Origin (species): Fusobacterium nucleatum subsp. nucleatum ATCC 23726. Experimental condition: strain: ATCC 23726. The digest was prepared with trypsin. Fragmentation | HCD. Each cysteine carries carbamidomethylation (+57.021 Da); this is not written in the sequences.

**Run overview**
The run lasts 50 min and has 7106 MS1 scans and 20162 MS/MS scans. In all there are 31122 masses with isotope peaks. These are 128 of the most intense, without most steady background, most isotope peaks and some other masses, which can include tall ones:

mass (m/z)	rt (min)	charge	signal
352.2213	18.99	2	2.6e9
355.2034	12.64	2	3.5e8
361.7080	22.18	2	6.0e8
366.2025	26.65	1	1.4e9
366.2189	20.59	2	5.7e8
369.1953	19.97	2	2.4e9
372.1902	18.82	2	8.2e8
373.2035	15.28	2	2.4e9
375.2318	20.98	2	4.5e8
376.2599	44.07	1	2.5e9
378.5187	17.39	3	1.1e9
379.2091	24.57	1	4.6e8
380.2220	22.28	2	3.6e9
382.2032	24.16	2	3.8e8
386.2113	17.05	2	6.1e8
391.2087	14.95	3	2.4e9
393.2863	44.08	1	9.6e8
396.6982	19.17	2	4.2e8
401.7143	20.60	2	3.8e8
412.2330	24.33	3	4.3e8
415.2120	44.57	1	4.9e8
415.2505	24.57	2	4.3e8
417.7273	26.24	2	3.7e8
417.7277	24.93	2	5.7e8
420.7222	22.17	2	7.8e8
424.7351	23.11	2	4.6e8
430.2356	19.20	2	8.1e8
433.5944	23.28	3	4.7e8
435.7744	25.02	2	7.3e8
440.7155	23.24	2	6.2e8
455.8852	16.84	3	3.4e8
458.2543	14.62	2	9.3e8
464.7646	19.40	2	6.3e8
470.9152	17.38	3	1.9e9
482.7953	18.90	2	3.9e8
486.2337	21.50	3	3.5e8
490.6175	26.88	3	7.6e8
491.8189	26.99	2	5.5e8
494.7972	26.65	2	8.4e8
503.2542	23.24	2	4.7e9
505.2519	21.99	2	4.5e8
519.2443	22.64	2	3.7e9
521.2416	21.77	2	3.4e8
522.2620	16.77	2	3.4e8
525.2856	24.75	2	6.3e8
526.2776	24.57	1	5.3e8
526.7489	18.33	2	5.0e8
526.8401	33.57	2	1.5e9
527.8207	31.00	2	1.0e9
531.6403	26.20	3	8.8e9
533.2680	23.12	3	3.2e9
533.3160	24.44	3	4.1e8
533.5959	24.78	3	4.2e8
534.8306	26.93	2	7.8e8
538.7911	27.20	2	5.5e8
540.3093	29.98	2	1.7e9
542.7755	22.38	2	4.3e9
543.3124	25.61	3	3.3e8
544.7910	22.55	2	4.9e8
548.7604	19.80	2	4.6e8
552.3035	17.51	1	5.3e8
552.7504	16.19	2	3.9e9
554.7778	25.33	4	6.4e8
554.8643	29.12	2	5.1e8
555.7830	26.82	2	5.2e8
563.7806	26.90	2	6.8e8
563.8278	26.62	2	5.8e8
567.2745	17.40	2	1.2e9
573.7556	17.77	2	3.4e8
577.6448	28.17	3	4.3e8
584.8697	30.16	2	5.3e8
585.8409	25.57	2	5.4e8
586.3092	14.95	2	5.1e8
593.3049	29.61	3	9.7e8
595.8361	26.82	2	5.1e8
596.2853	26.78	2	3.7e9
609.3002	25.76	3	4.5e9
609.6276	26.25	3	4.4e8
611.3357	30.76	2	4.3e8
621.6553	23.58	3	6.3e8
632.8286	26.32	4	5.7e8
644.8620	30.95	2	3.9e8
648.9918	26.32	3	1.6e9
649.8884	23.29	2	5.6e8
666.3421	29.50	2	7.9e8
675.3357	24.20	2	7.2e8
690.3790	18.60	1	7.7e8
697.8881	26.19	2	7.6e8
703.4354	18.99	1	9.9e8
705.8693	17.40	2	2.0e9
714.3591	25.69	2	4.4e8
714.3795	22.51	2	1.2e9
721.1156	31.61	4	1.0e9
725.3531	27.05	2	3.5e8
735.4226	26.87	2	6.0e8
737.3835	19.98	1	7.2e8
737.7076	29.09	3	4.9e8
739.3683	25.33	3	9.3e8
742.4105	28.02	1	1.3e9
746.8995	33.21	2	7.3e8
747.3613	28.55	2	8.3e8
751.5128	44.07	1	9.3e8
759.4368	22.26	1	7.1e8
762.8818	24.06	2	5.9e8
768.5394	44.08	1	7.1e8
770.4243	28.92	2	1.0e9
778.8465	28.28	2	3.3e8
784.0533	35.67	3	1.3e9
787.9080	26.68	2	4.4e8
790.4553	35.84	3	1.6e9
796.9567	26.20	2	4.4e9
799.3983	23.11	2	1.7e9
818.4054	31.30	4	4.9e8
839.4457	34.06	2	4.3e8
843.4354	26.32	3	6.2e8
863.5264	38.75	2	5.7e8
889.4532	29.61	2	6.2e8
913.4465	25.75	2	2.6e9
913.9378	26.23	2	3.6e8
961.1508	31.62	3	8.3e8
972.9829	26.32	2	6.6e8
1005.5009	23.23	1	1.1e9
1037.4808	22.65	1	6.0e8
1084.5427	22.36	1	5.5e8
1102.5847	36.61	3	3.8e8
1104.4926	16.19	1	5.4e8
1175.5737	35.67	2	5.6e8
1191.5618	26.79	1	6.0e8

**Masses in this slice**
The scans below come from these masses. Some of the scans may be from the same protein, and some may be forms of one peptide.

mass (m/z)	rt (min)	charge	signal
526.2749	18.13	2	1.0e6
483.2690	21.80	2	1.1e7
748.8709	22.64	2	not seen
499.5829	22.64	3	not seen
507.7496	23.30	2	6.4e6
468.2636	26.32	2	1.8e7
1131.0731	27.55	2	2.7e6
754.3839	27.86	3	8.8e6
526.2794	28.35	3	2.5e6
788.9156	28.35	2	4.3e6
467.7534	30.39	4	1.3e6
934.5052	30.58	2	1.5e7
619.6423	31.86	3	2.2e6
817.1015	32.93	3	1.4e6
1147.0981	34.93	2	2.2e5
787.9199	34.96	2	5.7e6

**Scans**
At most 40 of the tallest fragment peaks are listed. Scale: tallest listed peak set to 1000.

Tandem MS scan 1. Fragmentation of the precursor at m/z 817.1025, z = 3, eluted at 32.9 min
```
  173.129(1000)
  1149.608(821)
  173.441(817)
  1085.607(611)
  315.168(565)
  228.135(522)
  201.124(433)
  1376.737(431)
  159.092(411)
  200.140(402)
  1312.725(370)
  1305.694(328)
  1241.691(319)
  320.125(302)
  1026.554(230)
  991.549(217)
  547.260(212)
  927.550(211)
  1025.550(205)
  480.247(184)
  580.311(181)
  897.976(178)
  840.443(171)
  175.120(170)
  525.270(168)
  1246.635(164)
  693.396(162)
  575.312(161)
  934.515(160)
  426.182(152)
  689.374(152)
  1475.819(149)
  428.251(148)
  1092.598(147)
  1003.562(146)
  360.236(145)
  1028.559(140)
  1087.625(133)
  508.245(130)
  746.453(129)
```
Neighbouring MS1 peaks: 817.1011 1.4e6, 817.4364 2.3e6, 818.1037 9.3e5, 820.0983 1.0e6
Assignments: a2 173.13, y1 175.12, LN-CO internal 200.14, b2 201.12, LN internal 228.14, b3 315.17, DGF internal 320.13, y3 360.24, b4 428.25, b5-NH3 525.27, y12^2+ 575.31, y18^2+ 840.44, y19^2+ 897.98, y9 934.52, y10 991.55, y12-CH4SO 1085.61, y11 1092.60, y12 1149.61, y14 1305.69, y15 1376.74, y16 1475.82
Proposed sequence: SLNLNIDGFVAGVGTGGTVM(+15.99)GIGKR
Probability: 0.99

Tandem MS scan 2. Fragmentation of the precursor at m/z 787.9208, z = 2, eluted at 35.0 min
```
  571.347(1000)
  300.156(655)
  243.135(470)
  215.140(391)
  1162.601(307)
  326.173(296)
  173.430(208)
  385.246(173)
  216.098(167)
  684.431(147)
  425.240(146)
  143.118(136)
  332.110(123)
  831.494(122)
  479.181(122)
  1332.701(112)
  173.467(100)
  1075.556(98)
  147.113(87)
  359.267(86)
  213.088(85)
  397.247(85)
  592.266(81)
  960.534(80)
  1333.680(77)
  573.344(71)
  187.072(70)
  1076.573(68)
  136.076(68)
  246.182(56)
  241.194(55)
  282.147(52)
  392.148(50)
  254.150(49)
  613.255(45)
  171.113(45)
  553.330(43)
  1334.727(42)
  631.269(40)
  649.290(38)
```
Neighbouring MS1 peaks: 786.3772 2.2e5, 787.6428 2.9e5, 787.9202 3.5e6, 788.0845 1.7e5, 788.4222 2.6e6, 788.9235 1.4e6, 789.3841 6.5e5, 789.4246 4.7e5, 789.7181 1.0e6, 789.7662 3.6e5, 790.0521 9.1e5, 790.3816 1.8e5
Assignments: GI-CO internal 143.12, y1 147.11, GI internal 171.11, EG internal 187.07, PD internal 213.09, a2 215.14, b2 243.14, y2 246.18, b3-H2O 282.15, b3 300.16, IPD internal 326.17, SDE internal 332.11, y3 359.27, DEF internal 392.15, PDLV internal 425.24, SDEF internal 479.18, y5-H2O 553.33, y5 571.35, y6 684.43, y7 831.49, y8 960.53, y9 1075.56, y10 1162.60, y12 1332.70
Proposed sequence: IEGISDEFIPDLVK
Probability: 0.99

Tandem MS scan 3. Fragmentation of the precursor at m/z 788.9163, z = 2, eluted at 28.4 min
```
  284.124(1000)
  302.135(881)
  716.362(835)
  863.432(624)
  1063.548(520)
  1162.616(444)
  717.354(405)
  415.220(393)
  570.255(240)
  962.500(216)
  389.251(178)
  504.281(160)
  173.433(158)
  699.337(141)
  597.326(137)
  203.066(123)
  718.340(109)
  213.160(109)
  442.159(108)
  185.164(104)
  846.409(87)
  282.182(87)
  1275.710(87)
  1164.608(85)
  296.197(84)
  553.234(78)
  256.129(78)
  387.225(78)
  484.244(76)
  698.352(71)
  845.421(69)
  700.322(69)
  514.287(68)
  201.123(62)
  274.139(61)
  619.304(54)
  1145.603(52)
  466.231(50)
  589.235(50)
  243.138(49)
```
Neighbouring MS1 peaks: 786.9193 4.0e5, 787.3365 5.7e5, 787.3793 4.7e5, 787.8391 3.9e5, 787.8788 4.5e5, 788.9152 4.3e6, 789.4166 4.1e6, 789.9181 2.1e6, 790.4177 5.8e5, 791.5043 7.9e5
Assignments: VI-CO internal 185.16, VT internal 201.12, b2 203.07, VI internal 213.16, a3 274.14, b3-H2O 284.12, b3 302.14, a4 387.23, y3 389.25, b4 415.22, PDDN internal 442.16, y4 504.28, b5 514.29, PDDNK internal 570.26, b6-H2O 597.33, y5 619.30, y6-H2O 698.35, y6-NH3 699.34, y6 716.36, y7-H2O 845.42, y7-NH3 846.41, y7 863.43, y8 962.50, y9 1063.55, y10-NH3 1145.60, y10 1162.62, y11 1275.71
Proposed sequence: DSVIVTVFPDDNKK
Probability: 0.99

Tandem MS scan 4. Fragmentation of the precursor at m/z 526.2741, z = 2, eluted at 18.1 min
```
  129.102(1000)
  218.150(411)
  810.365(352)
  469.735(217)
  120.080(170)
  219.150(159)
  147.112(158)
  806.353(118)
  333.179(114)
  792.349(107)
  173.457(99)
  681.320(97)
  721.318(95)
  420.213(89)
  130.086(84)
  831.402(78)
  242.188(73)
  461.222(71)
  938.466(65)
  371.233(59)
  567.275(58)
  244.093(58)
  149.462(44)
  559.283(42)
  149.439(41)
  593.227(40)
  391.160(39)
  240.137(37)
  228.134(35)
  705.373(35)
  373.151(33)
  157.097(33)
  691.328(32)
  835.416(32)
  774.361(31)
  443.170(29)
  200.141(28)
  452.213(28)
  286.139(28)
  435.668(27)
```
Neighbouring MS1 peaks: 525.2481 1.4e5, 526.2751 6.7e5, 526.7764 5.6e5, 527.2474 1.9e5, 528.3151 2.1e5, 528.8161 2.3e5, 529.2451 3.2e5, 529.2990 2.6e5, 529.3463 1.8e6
Assignments: imm(F) 120.08, y1-H2O 129.10, y1-NH3 130.09, y1 147.11, y2-H2O 200.14, y2 218.15, b2 242.19, EN internal 244.09, y3 333.18, b3 371.23, y4 420.21, y8-NH3^2+ 461.22, y8^2+ 469.74, y5 567.28, y6 681.32, y7-H2O 792.35, y7 810.37, y8 938.47
Proposed sequence: IKENFSN(+0.98)AK
Probability: 0.99

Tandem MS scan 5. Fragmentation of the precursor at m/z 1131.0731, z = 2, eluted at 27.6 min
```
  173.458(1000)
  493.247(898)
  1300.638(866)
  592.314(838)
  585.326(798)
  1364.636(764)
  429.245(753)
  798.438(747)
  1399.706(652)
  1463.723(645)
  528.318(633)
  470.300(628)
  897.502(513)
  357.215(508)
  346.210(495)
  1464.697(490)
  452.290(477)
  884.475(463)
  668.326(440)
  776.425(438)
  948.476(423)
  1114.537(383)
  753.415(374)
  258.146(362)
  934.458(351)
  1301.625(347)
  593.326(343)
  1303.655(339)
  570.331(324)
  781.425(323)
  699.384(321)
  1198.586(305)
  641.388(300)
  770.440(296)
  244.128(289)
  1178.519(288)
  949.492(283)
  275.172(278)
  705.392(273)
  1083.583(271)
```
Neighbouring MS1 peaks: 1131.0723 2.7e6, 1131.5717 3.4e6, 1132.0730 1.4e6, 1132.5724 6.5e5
Assignments: DK internal 244.13, y2-NH3 258.15, y2 275.17, y3 346.21, b3 357.22, y4-CH4SO 429.25, b4-H2O 452.29, b4 470.30, y4 493.25, y5-CH4SO 528.32, b5 585.33, y5 592.31, y6 705.39, a7 770.44, y7 776.43, b7 798.44, b8 897.50, y9 948.48, b10 1083.58, y11-CH4SO 1114.54, y11 1178.52, y13-CH4SO 1300.64, y13 1364.64, y14-CH4SO 1399.71, y14 1463.72
Proposed sequence: LDKLDNVVSVDDGDAIVM(+15.99)AQK
Probability: 0.99

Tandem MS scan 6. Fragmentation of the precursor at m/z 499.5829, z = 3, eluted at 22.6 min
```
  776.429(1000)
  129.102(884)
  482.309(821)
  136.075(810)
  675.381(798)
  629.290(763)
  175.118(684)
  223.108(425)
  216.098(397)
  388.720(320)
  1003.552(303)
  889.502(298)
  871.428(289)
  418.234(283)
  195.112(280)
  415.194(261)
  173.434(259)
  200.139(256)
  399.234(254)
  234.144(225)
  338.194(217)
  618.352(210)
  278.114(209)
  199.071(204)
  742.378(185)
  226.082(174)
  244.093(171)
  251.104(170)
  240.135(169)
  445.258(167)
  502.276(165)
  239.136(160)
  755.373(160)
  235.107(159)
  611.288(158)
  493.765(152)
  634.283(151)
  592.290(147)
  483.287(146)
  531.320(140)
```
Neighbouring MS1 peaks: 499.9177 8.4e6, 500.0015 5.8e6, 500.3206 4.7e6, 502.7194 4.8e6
Assignments: imm(Y) 136.08, y1 175.12, a2 216.10, SY-CO internal 223.11, b2-H2O 226.08, b2 244.09, SY internal 251.10, YN internal 278.11, y6^2+ 338.19, y7^2+ 388.72, y3 418.23, y8^2+ 445.26, y9-NH3^2+ 493.77, y9^2+ 502.28, y4 531.32, y5 618.35, y6 675.38, y7 776.43, y8 889.50, y9 1003.55
Proposed sequence: NESYNLTGSIKDR
Probability: 0.99

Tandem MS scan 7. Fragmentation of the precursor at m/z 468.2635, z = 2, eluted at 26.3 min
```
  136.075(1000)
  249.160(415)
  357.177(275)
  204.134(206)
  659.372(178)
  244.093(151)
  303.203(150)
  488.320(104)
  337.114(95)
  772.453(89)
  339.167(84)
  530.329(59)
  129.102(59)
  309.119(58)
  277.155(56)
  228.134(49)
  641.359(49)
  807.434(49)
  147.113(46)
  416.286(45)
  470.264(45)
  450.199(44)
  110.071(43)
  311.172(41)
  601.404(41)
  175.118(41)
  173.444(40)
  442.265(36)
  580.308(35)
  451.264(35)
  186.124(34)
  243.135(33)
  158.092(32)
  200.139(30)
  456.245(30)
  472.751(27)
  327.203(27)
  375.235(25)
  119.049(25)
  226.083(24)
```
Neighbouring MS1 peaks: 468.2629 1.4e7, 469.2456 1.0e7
Assignments: y1-H2O 129.10, imm(Y) 136.08, y1 147.11, y2-H2O 186.12, NL-CO internal 200.14, y2 204.13, EN-H2O internal 226.08, NL internal 228.13, LE internal 243.14, EN internal 244.09, a2 249.16, b2 277.16, y3 303.20, NLV internal 327.20, LEN-H2O internal 339.17, LEN internal 357.18, y4 416.29, ENLV internal 456.25, LENL internal 470.26, y5 530.33, y6-H2O 641.36, y6 659.37, y7 772.45
Proposed sequence: YLENLVGK
Probability: 0.99

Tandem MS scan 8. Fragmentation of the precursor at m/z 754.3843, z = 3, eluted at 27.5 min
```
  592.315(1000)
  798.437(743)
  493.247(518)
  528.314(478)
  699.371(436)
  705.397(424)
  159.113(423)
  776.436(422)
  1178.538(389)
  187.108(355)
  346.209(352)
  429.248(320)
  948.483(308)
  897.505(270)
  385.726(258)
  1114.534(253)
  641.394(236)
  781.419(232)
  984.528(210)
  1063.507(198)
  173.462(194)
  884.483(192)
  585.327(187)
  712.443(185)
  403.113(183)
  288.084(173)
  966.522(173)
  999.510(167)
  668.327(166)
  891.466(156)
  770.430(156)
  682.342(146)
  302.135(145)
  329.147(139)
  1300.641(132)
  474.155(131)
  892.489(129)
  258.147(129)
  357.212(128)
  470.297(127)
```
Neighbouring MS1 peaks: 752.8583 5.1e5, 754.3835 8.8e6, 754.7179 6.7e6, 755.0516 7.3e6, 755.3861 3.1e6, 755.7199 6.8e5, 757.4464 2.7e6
The same neutral mass as scan 5, in a different charge state and at about the same time. Recurring here: that scan's b8, y3, y4, y5, y6, y7, y9 and y11.
Assignments: VS-CO internal 159.11, VS internal 187.11, y2-NH3 258.15, DDG internal 288.08, SVD internal 302.14, DNV internal 329.15, y3 346.21, b3 357.21, DDGD internal 403.11, y4-CH4SO 429.25, b4 470.30, y4 493.25, y5-CH4SO 528.31, b5 585.33, y5 592.32, b6-NH3 682.34, b6 699.37, y6 705.40, y7 776.44, b7-NH3 781.42, b7 798.44, y9-CH4SO 884.48, y8 891.47, b8 897.51, y9 948.48, b9-H2O 966.52, b9 984.53, y10-CH4SO 999.51, y10 1063.51, y11-CH4SO 1114.53, y11 1178.54, y13-CH4SO 1300.64
Proposed sequence: LDKLDNVVSVDDGDAIVM(+15.99)AQK
Probability: 0.99

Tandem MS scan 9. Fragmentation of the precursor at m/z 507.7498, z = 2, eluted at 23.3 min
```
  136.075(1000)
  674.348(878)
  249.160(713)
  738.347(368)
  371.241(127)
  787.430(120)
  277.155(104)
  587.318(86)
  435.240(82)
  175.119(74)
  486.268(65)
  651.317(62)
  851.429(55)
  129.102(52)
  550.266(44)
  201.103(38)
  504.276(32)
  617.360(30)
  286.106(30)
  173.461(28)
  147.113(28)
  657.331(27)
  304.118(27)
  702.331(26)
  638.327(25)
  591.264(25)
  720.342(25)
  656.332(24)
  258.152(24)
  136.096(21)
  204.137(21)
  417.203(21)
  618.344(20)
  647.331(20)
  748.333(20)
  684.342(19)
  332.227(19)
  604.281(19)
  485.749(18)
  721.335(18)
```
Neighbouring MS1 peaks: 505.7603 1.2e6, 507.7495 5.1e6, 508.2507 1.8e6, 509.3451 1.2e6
Assignments: imm(Y) 136.08, y1 175.12, a2 249.16, b2 277.16, y3-CH4SO 371.24, y3 435.24, y4-CH4SO 486.27, y4 550.27, y5-CH4SO 587.32, y5 651.32, y6-CH4SO 674.35, y6-H2O 720.34, y6 738.35, y7-CH4SO 787.43, y7 851.43
Proposed sequence: YLSTDLM(+15.99)R
Probability: 0.99

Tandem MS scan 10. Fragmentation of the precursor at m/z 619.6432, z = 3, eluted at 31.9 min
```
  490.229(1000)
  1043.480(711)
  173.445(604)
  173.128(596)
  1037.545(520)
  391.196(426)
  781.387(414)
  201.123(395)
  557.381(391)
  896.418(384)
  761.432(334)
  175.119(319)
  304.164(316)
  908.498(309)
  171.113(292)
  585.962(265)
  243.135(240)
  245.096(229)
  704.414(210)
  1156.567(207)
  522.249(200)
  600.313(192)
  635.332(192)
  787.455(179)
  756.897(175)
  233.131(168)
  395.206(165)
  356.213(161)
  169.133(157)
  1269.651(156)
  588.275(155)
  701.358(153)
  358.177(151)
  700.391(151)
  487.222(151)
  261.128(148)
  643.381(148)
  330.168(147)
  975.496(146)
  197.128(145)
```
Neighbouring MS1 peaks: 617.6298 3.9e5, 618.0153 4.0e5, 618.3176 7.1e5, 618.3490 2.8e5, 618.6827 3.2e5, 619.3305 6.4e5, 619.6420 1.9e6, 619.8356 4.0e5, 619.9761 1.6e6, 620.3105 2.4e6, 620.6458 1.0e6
Assignments: a2 171.11, y1 175.12, M(+15.99)L-CO internal 233.13, LE internal 243.14, PM(+15.99) internal 245.10, M(+15.99)L internal 261.13, y2 304.16, y6^2+ 391.20, PM(+15.99)LE internal 487.22, y4 490.23, y8^2+ 522.25, y14^3+ 585.96, b5 588.28, y5-H2O 600.31, y10^2+ 635.33, b6 701.36, y6 781.39, y7 896.42, y8 1043.48, y9 1156.57, y10 1269.65
Proposed sequence: TPM(+15.99)LELIFDYKGEER
Probability: 0.99

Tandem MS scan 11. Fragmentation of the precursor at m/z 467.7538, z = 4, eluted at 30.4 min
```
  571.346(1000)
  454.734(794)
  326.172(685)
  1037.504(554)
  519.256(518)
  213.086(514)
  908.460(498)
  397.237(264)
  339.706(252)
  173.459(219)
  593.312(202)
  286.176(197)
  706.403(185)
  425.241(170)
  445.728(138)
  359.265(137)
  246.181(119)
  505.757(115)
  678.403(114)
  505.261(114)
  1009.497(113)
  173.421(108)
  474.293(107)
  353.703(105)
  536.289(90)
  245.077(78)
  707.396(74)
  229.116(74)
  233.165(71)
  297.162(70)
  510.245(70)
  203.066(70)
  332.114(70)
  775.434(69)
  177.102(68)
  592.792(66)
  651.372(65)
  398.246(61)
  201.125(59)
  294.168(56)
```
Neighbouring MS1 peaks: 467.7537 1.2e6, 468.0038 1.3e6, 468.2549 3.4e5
Compared with scan 2, this peptide measures about 293.16 Da heavier. The peaks in common include that scan's y2, y3 and y5. Shifted by that mass: that scan's b3 to 593.31 (b5 here).
Assignments: IS internal 201.13, SD internal 203.07, PD internal 213.09, DE internal 245.08, y2 246.18, y5^2+ 286.18, b2 294.17, b5^2+ 297.16, IPD internal 326.17, b6^2+ 353.70, y3 359.27, PDLV internal 425.24, b8-H2O^2+ 445.73, b8^2+ 454.73, y4 474.29, b9-H2O^2+ 510.25, b9^2+ 519.26, y5 571.35, b10^2+ 592.79, b5 593.31, a6 678.40, b6 706.40, b8 908.46, b9 1037.50
Proposed sequence: HRIEGISDEFIPDLVK
Probability: 0.99

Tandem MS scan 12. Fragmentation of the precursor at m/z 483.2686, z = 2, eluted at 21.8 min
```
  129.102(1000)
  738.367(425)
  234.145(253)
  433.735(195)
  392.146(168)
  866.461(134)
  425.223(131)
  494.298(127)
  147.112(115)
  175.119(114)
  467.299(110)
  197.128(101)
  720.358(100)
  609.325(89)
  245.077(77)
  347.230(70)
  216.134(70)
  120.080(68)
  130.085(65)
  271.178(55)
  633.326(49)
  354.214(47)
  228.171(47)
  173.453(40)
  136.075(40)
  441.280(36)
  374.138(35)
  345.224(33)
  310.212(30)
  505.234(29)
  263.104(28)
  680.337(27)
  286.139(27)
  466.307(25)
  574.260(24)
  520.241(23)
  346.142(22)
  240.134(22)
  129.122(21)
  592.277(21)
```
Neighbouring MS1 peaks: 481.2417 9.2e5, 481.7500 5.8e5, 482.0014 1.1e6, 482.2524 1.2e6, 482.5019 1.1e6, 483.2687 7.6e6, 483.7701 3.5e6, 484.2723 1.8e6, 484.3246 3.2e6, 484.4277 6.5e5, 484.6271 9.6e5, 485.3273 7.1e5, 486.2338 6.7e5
Assignments: imm(F) 120.08, y1-H2O 129.10, y1-NH3 130.09, y1 147.11, y2-H2O 216.13, b2 228.17, y2 234.15, ED internal 245.08, DF internal 263.10, y3 347.23, EDF internal 392.15, y7-NH3^2+ 425.22, y7^2+ 433.74, y4 494.30, KEDF internal 520.24, y5 609.33, y6-H2O 720.36, y6 738.37, y7 866.46
Proposed sequence: VKEDFLSK
Probability: 0.99

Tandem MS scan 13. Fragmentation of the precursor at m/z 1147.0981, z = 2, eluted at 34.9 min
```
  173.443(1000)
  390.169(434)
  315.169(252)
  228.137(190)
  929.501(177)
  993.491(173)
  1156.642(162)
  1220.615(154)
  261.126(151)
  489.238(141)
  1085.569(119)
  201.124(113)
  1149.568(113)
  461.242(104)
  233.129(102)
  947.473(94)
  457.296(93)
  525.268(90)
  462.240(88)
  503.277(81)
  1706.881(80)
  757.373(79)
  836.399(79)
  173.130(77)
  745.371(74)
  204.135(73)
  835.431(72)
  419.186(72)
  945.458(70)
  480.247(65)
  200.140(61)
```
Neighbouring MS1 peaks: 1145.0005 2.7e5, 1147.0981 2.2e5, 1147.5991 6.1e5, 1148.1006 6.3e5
Relative to scan 1, the neutral mass is about 156.10 Da lighter. Recurring here: that scan's b2 and b3. Shifted by that mass: scan 1's y3 to 204.14 (y2 here), y10 to 835.43 (y9 here), y12 to 993.49 (y11 here), y15 to 1220.62 (y14 here).
Assignments: a2 173.13, b2 201.12, y2 204.14, b3 315.17, b5-NH3 525.27, y9 835.43, y11-CH4SO 929.50, y11 993.49, y14 1220.62
Proposed sequence: SLNLNIDGFVAGVGTGGTVM(+15.99)GIGK
Probability: 0.90

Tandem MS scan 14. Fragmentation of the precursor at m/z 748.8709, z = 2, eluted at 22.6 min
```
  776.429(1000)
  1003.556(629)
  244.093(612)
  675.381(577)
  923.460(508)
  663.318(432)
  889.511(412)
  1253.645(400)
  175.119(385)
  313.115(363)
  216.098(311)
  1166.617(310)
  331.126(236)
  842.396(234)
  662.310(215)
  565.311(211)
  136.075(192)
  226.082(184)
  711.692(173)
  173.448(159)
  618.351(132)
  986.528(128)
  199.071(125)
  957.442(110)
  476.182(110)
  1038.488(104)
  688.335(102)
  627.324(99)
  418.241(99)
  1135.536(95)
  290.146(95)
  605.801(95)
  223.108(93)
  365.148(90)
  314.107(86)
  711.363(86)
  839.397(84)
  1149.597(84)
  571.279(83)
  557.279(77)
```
The same neutral mass as scan 6, at another charge and at about the same time. Recurring here: scan 6's b2, y1, y3, y5, y6, y7, y8 and y9.
Assignments: imm(Y) 136.08, y1 175.12, a2 216.10, b2-H2O 226.08, b2 244.09, y2 290.15, b3-H2O 313.12, b3 331.13, SYN internal 365.15, y3 418.24, b4-H2O 476.18, y5 618.35, y11^2+ 627.32, y6 675.38, y7 776.43, y8 889.51, y9-NH3 986.53, y9 1003.56, y10-NH3 1149.60, y10 1166.62, y11 1253.65
Proposed sequence: NESYNLTGSIKDR
Probability: 0.99

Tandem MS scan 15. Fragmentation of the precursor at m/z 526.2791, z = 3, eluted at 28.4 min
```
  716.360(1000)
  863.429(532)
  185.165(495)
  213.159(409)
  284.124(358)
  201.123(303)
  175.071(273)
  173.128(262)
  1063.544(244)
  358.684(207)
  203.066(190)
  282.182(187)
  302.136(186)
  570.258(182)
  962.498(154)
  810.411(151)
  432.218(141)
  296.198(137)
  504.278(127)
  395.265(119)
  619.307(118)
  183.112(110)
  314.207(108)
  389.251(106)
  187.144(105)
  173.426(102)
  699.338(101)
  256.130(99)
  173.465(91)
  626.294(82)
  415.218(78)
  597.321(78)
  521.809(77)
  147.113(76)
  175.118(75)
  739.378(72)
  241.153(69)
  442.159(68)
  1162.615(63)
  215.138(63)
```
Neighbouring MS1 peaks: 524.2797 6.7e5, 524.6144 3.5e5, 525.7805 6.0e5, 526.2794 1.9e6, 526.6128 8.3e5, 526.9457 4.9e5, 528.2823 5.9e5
The same neutral mass as scan 3, in a different charge state and at about the same time. The peaks in common include scan 3's y3, y4, y5, y6, y7, y8, y9 and y10.
Assignments: y1 147.11, VT-CO internal 173.13, a2 175.07, VT-H2O internal 183.11, VI-CO internal 185.17, VT internal 201.12, b2 203.07, VI internal 213.16, b3-H2O 284.12, IVT-H2O internal 296.20, b3 302.14, IVT internal 314.21, y6^2+ 358.68, y3 389.25, b4 415.22, y7^2+ 432.22, PDDN internal 442.16, y4 504.28, PDDNK internal 570.26, b6-H2O 597.32, y5 619.31, y6-NH3 699.34, y6 716.36, y7 863.43, y8 962.50, y9 1063.54, y10 1162.62
Proposed sequence: DSVIVTVFPDDNKK
Probability: 0.99

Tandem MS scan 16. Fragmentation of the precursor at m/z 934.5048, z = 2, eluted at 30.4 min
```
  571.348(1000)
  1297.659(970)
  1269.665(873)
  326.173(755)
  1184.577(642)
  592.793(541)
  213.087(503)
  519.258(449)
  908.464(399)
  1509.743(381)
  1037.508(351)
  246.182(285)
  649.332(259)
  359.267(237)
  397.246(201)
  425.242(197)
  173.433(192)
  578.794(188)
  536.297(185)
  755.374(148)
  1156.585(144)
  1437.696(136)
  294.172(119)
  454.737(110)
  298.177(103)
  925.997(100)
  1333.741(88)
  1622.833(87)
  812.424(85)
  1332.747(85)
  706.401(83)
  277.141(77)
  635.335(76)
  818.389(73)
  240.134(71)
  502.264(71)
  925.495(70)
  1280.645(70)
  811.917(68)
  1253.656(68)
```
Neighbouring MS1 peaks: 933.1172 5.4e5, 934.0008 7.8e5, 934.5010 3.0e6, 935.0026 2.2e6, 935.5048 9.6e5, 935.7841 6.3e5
The same neutral mass as scan 11, at another charge and at about the same time. The peaks in common include that scan's b8, b8^2+, b9, b9^2+, b10^2+, y2, y3 and y5.
Assignments: PD internal 213.09, y2 246.18, b2-NH3 277.14, b2 294.17, IPD internal 326.17, y3 359.27, PDLV internal 425.24, b8^2+ 454.74, b9^2+ 519.26, b4 536.30, y5 571.35, b10^2+ 592.79, b11^2+ 649.33, b6 706.40, b13^2+ 755.37, b14^2+ 811.92, b14^2+ isotope 812.42, b8 908.46, precursor-H2O^2+ 925.50, precursor-NH3^2+ 926.00, b9 1037.51, a10 1156.59, b10 1184.58, a11 1269.67, b11-NH3 1280.65, b11 1297.66, b13 1509.74, b14 1622.83
Proposed sequence: HRIEGISDEFIPDLVK
Probability: 0.99

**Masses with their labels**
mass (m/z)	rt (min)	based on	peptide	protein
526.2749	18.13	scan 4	IKENFSN(+0.98)AK	srpG2
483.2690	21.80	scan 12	VKEDFLSK	srpG2
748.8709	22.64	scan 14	NESYNLTGSIKDR	srpG2
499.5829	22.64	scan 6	NESYNLTGSIKDR	srpG2
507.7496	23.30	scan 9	YLSTDLM(+15.99)R	srpG2
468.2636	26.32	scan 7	YLENLVGK	srpG2
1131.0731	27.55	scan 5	LDKLDNVVSVDDGDAIVM(+15.99)AQK	srpG2
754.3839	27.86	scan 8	LDKLDNVVSVDDGDAIVM(+15.99)AQK	srpG2
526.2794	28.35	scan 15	DSVIVTVFPDDNKK	srpG2
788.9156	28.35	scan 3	DSVIVTVFPDDNKK	srpG2
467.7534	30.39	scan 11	HRIEGISDEFIPDLVK	srpG2
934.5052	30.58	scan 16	HRIEGISDEFIPDLVK	srpG2
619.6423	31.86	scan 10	TPM(+15.99)LELIFDYKGEER	srpG2
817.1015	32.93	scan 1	SLNLNIDGFVAGVGTGGTVM(+15.99)GIGKR	srpG2
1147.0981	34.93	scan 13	SLNLNIDGFVAGVGTGGTVM(+15.99)GIGK	srpG2
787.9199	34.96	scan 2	IEGISDEFIPDLVK	srpG2

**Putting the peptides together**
- Scans 1, 2, 3, 4, 5, 6, 7, 8, 9, 10, 11, 12, 13, 14, 15 and 16: 12 peptides of Pyridoxal-phosphate dependent protein (srpG2, D5RAF5). These scans cover residues 8-30, 36-48, 171-204, 225-261, 290-311 and 315-322 of its 336 residues.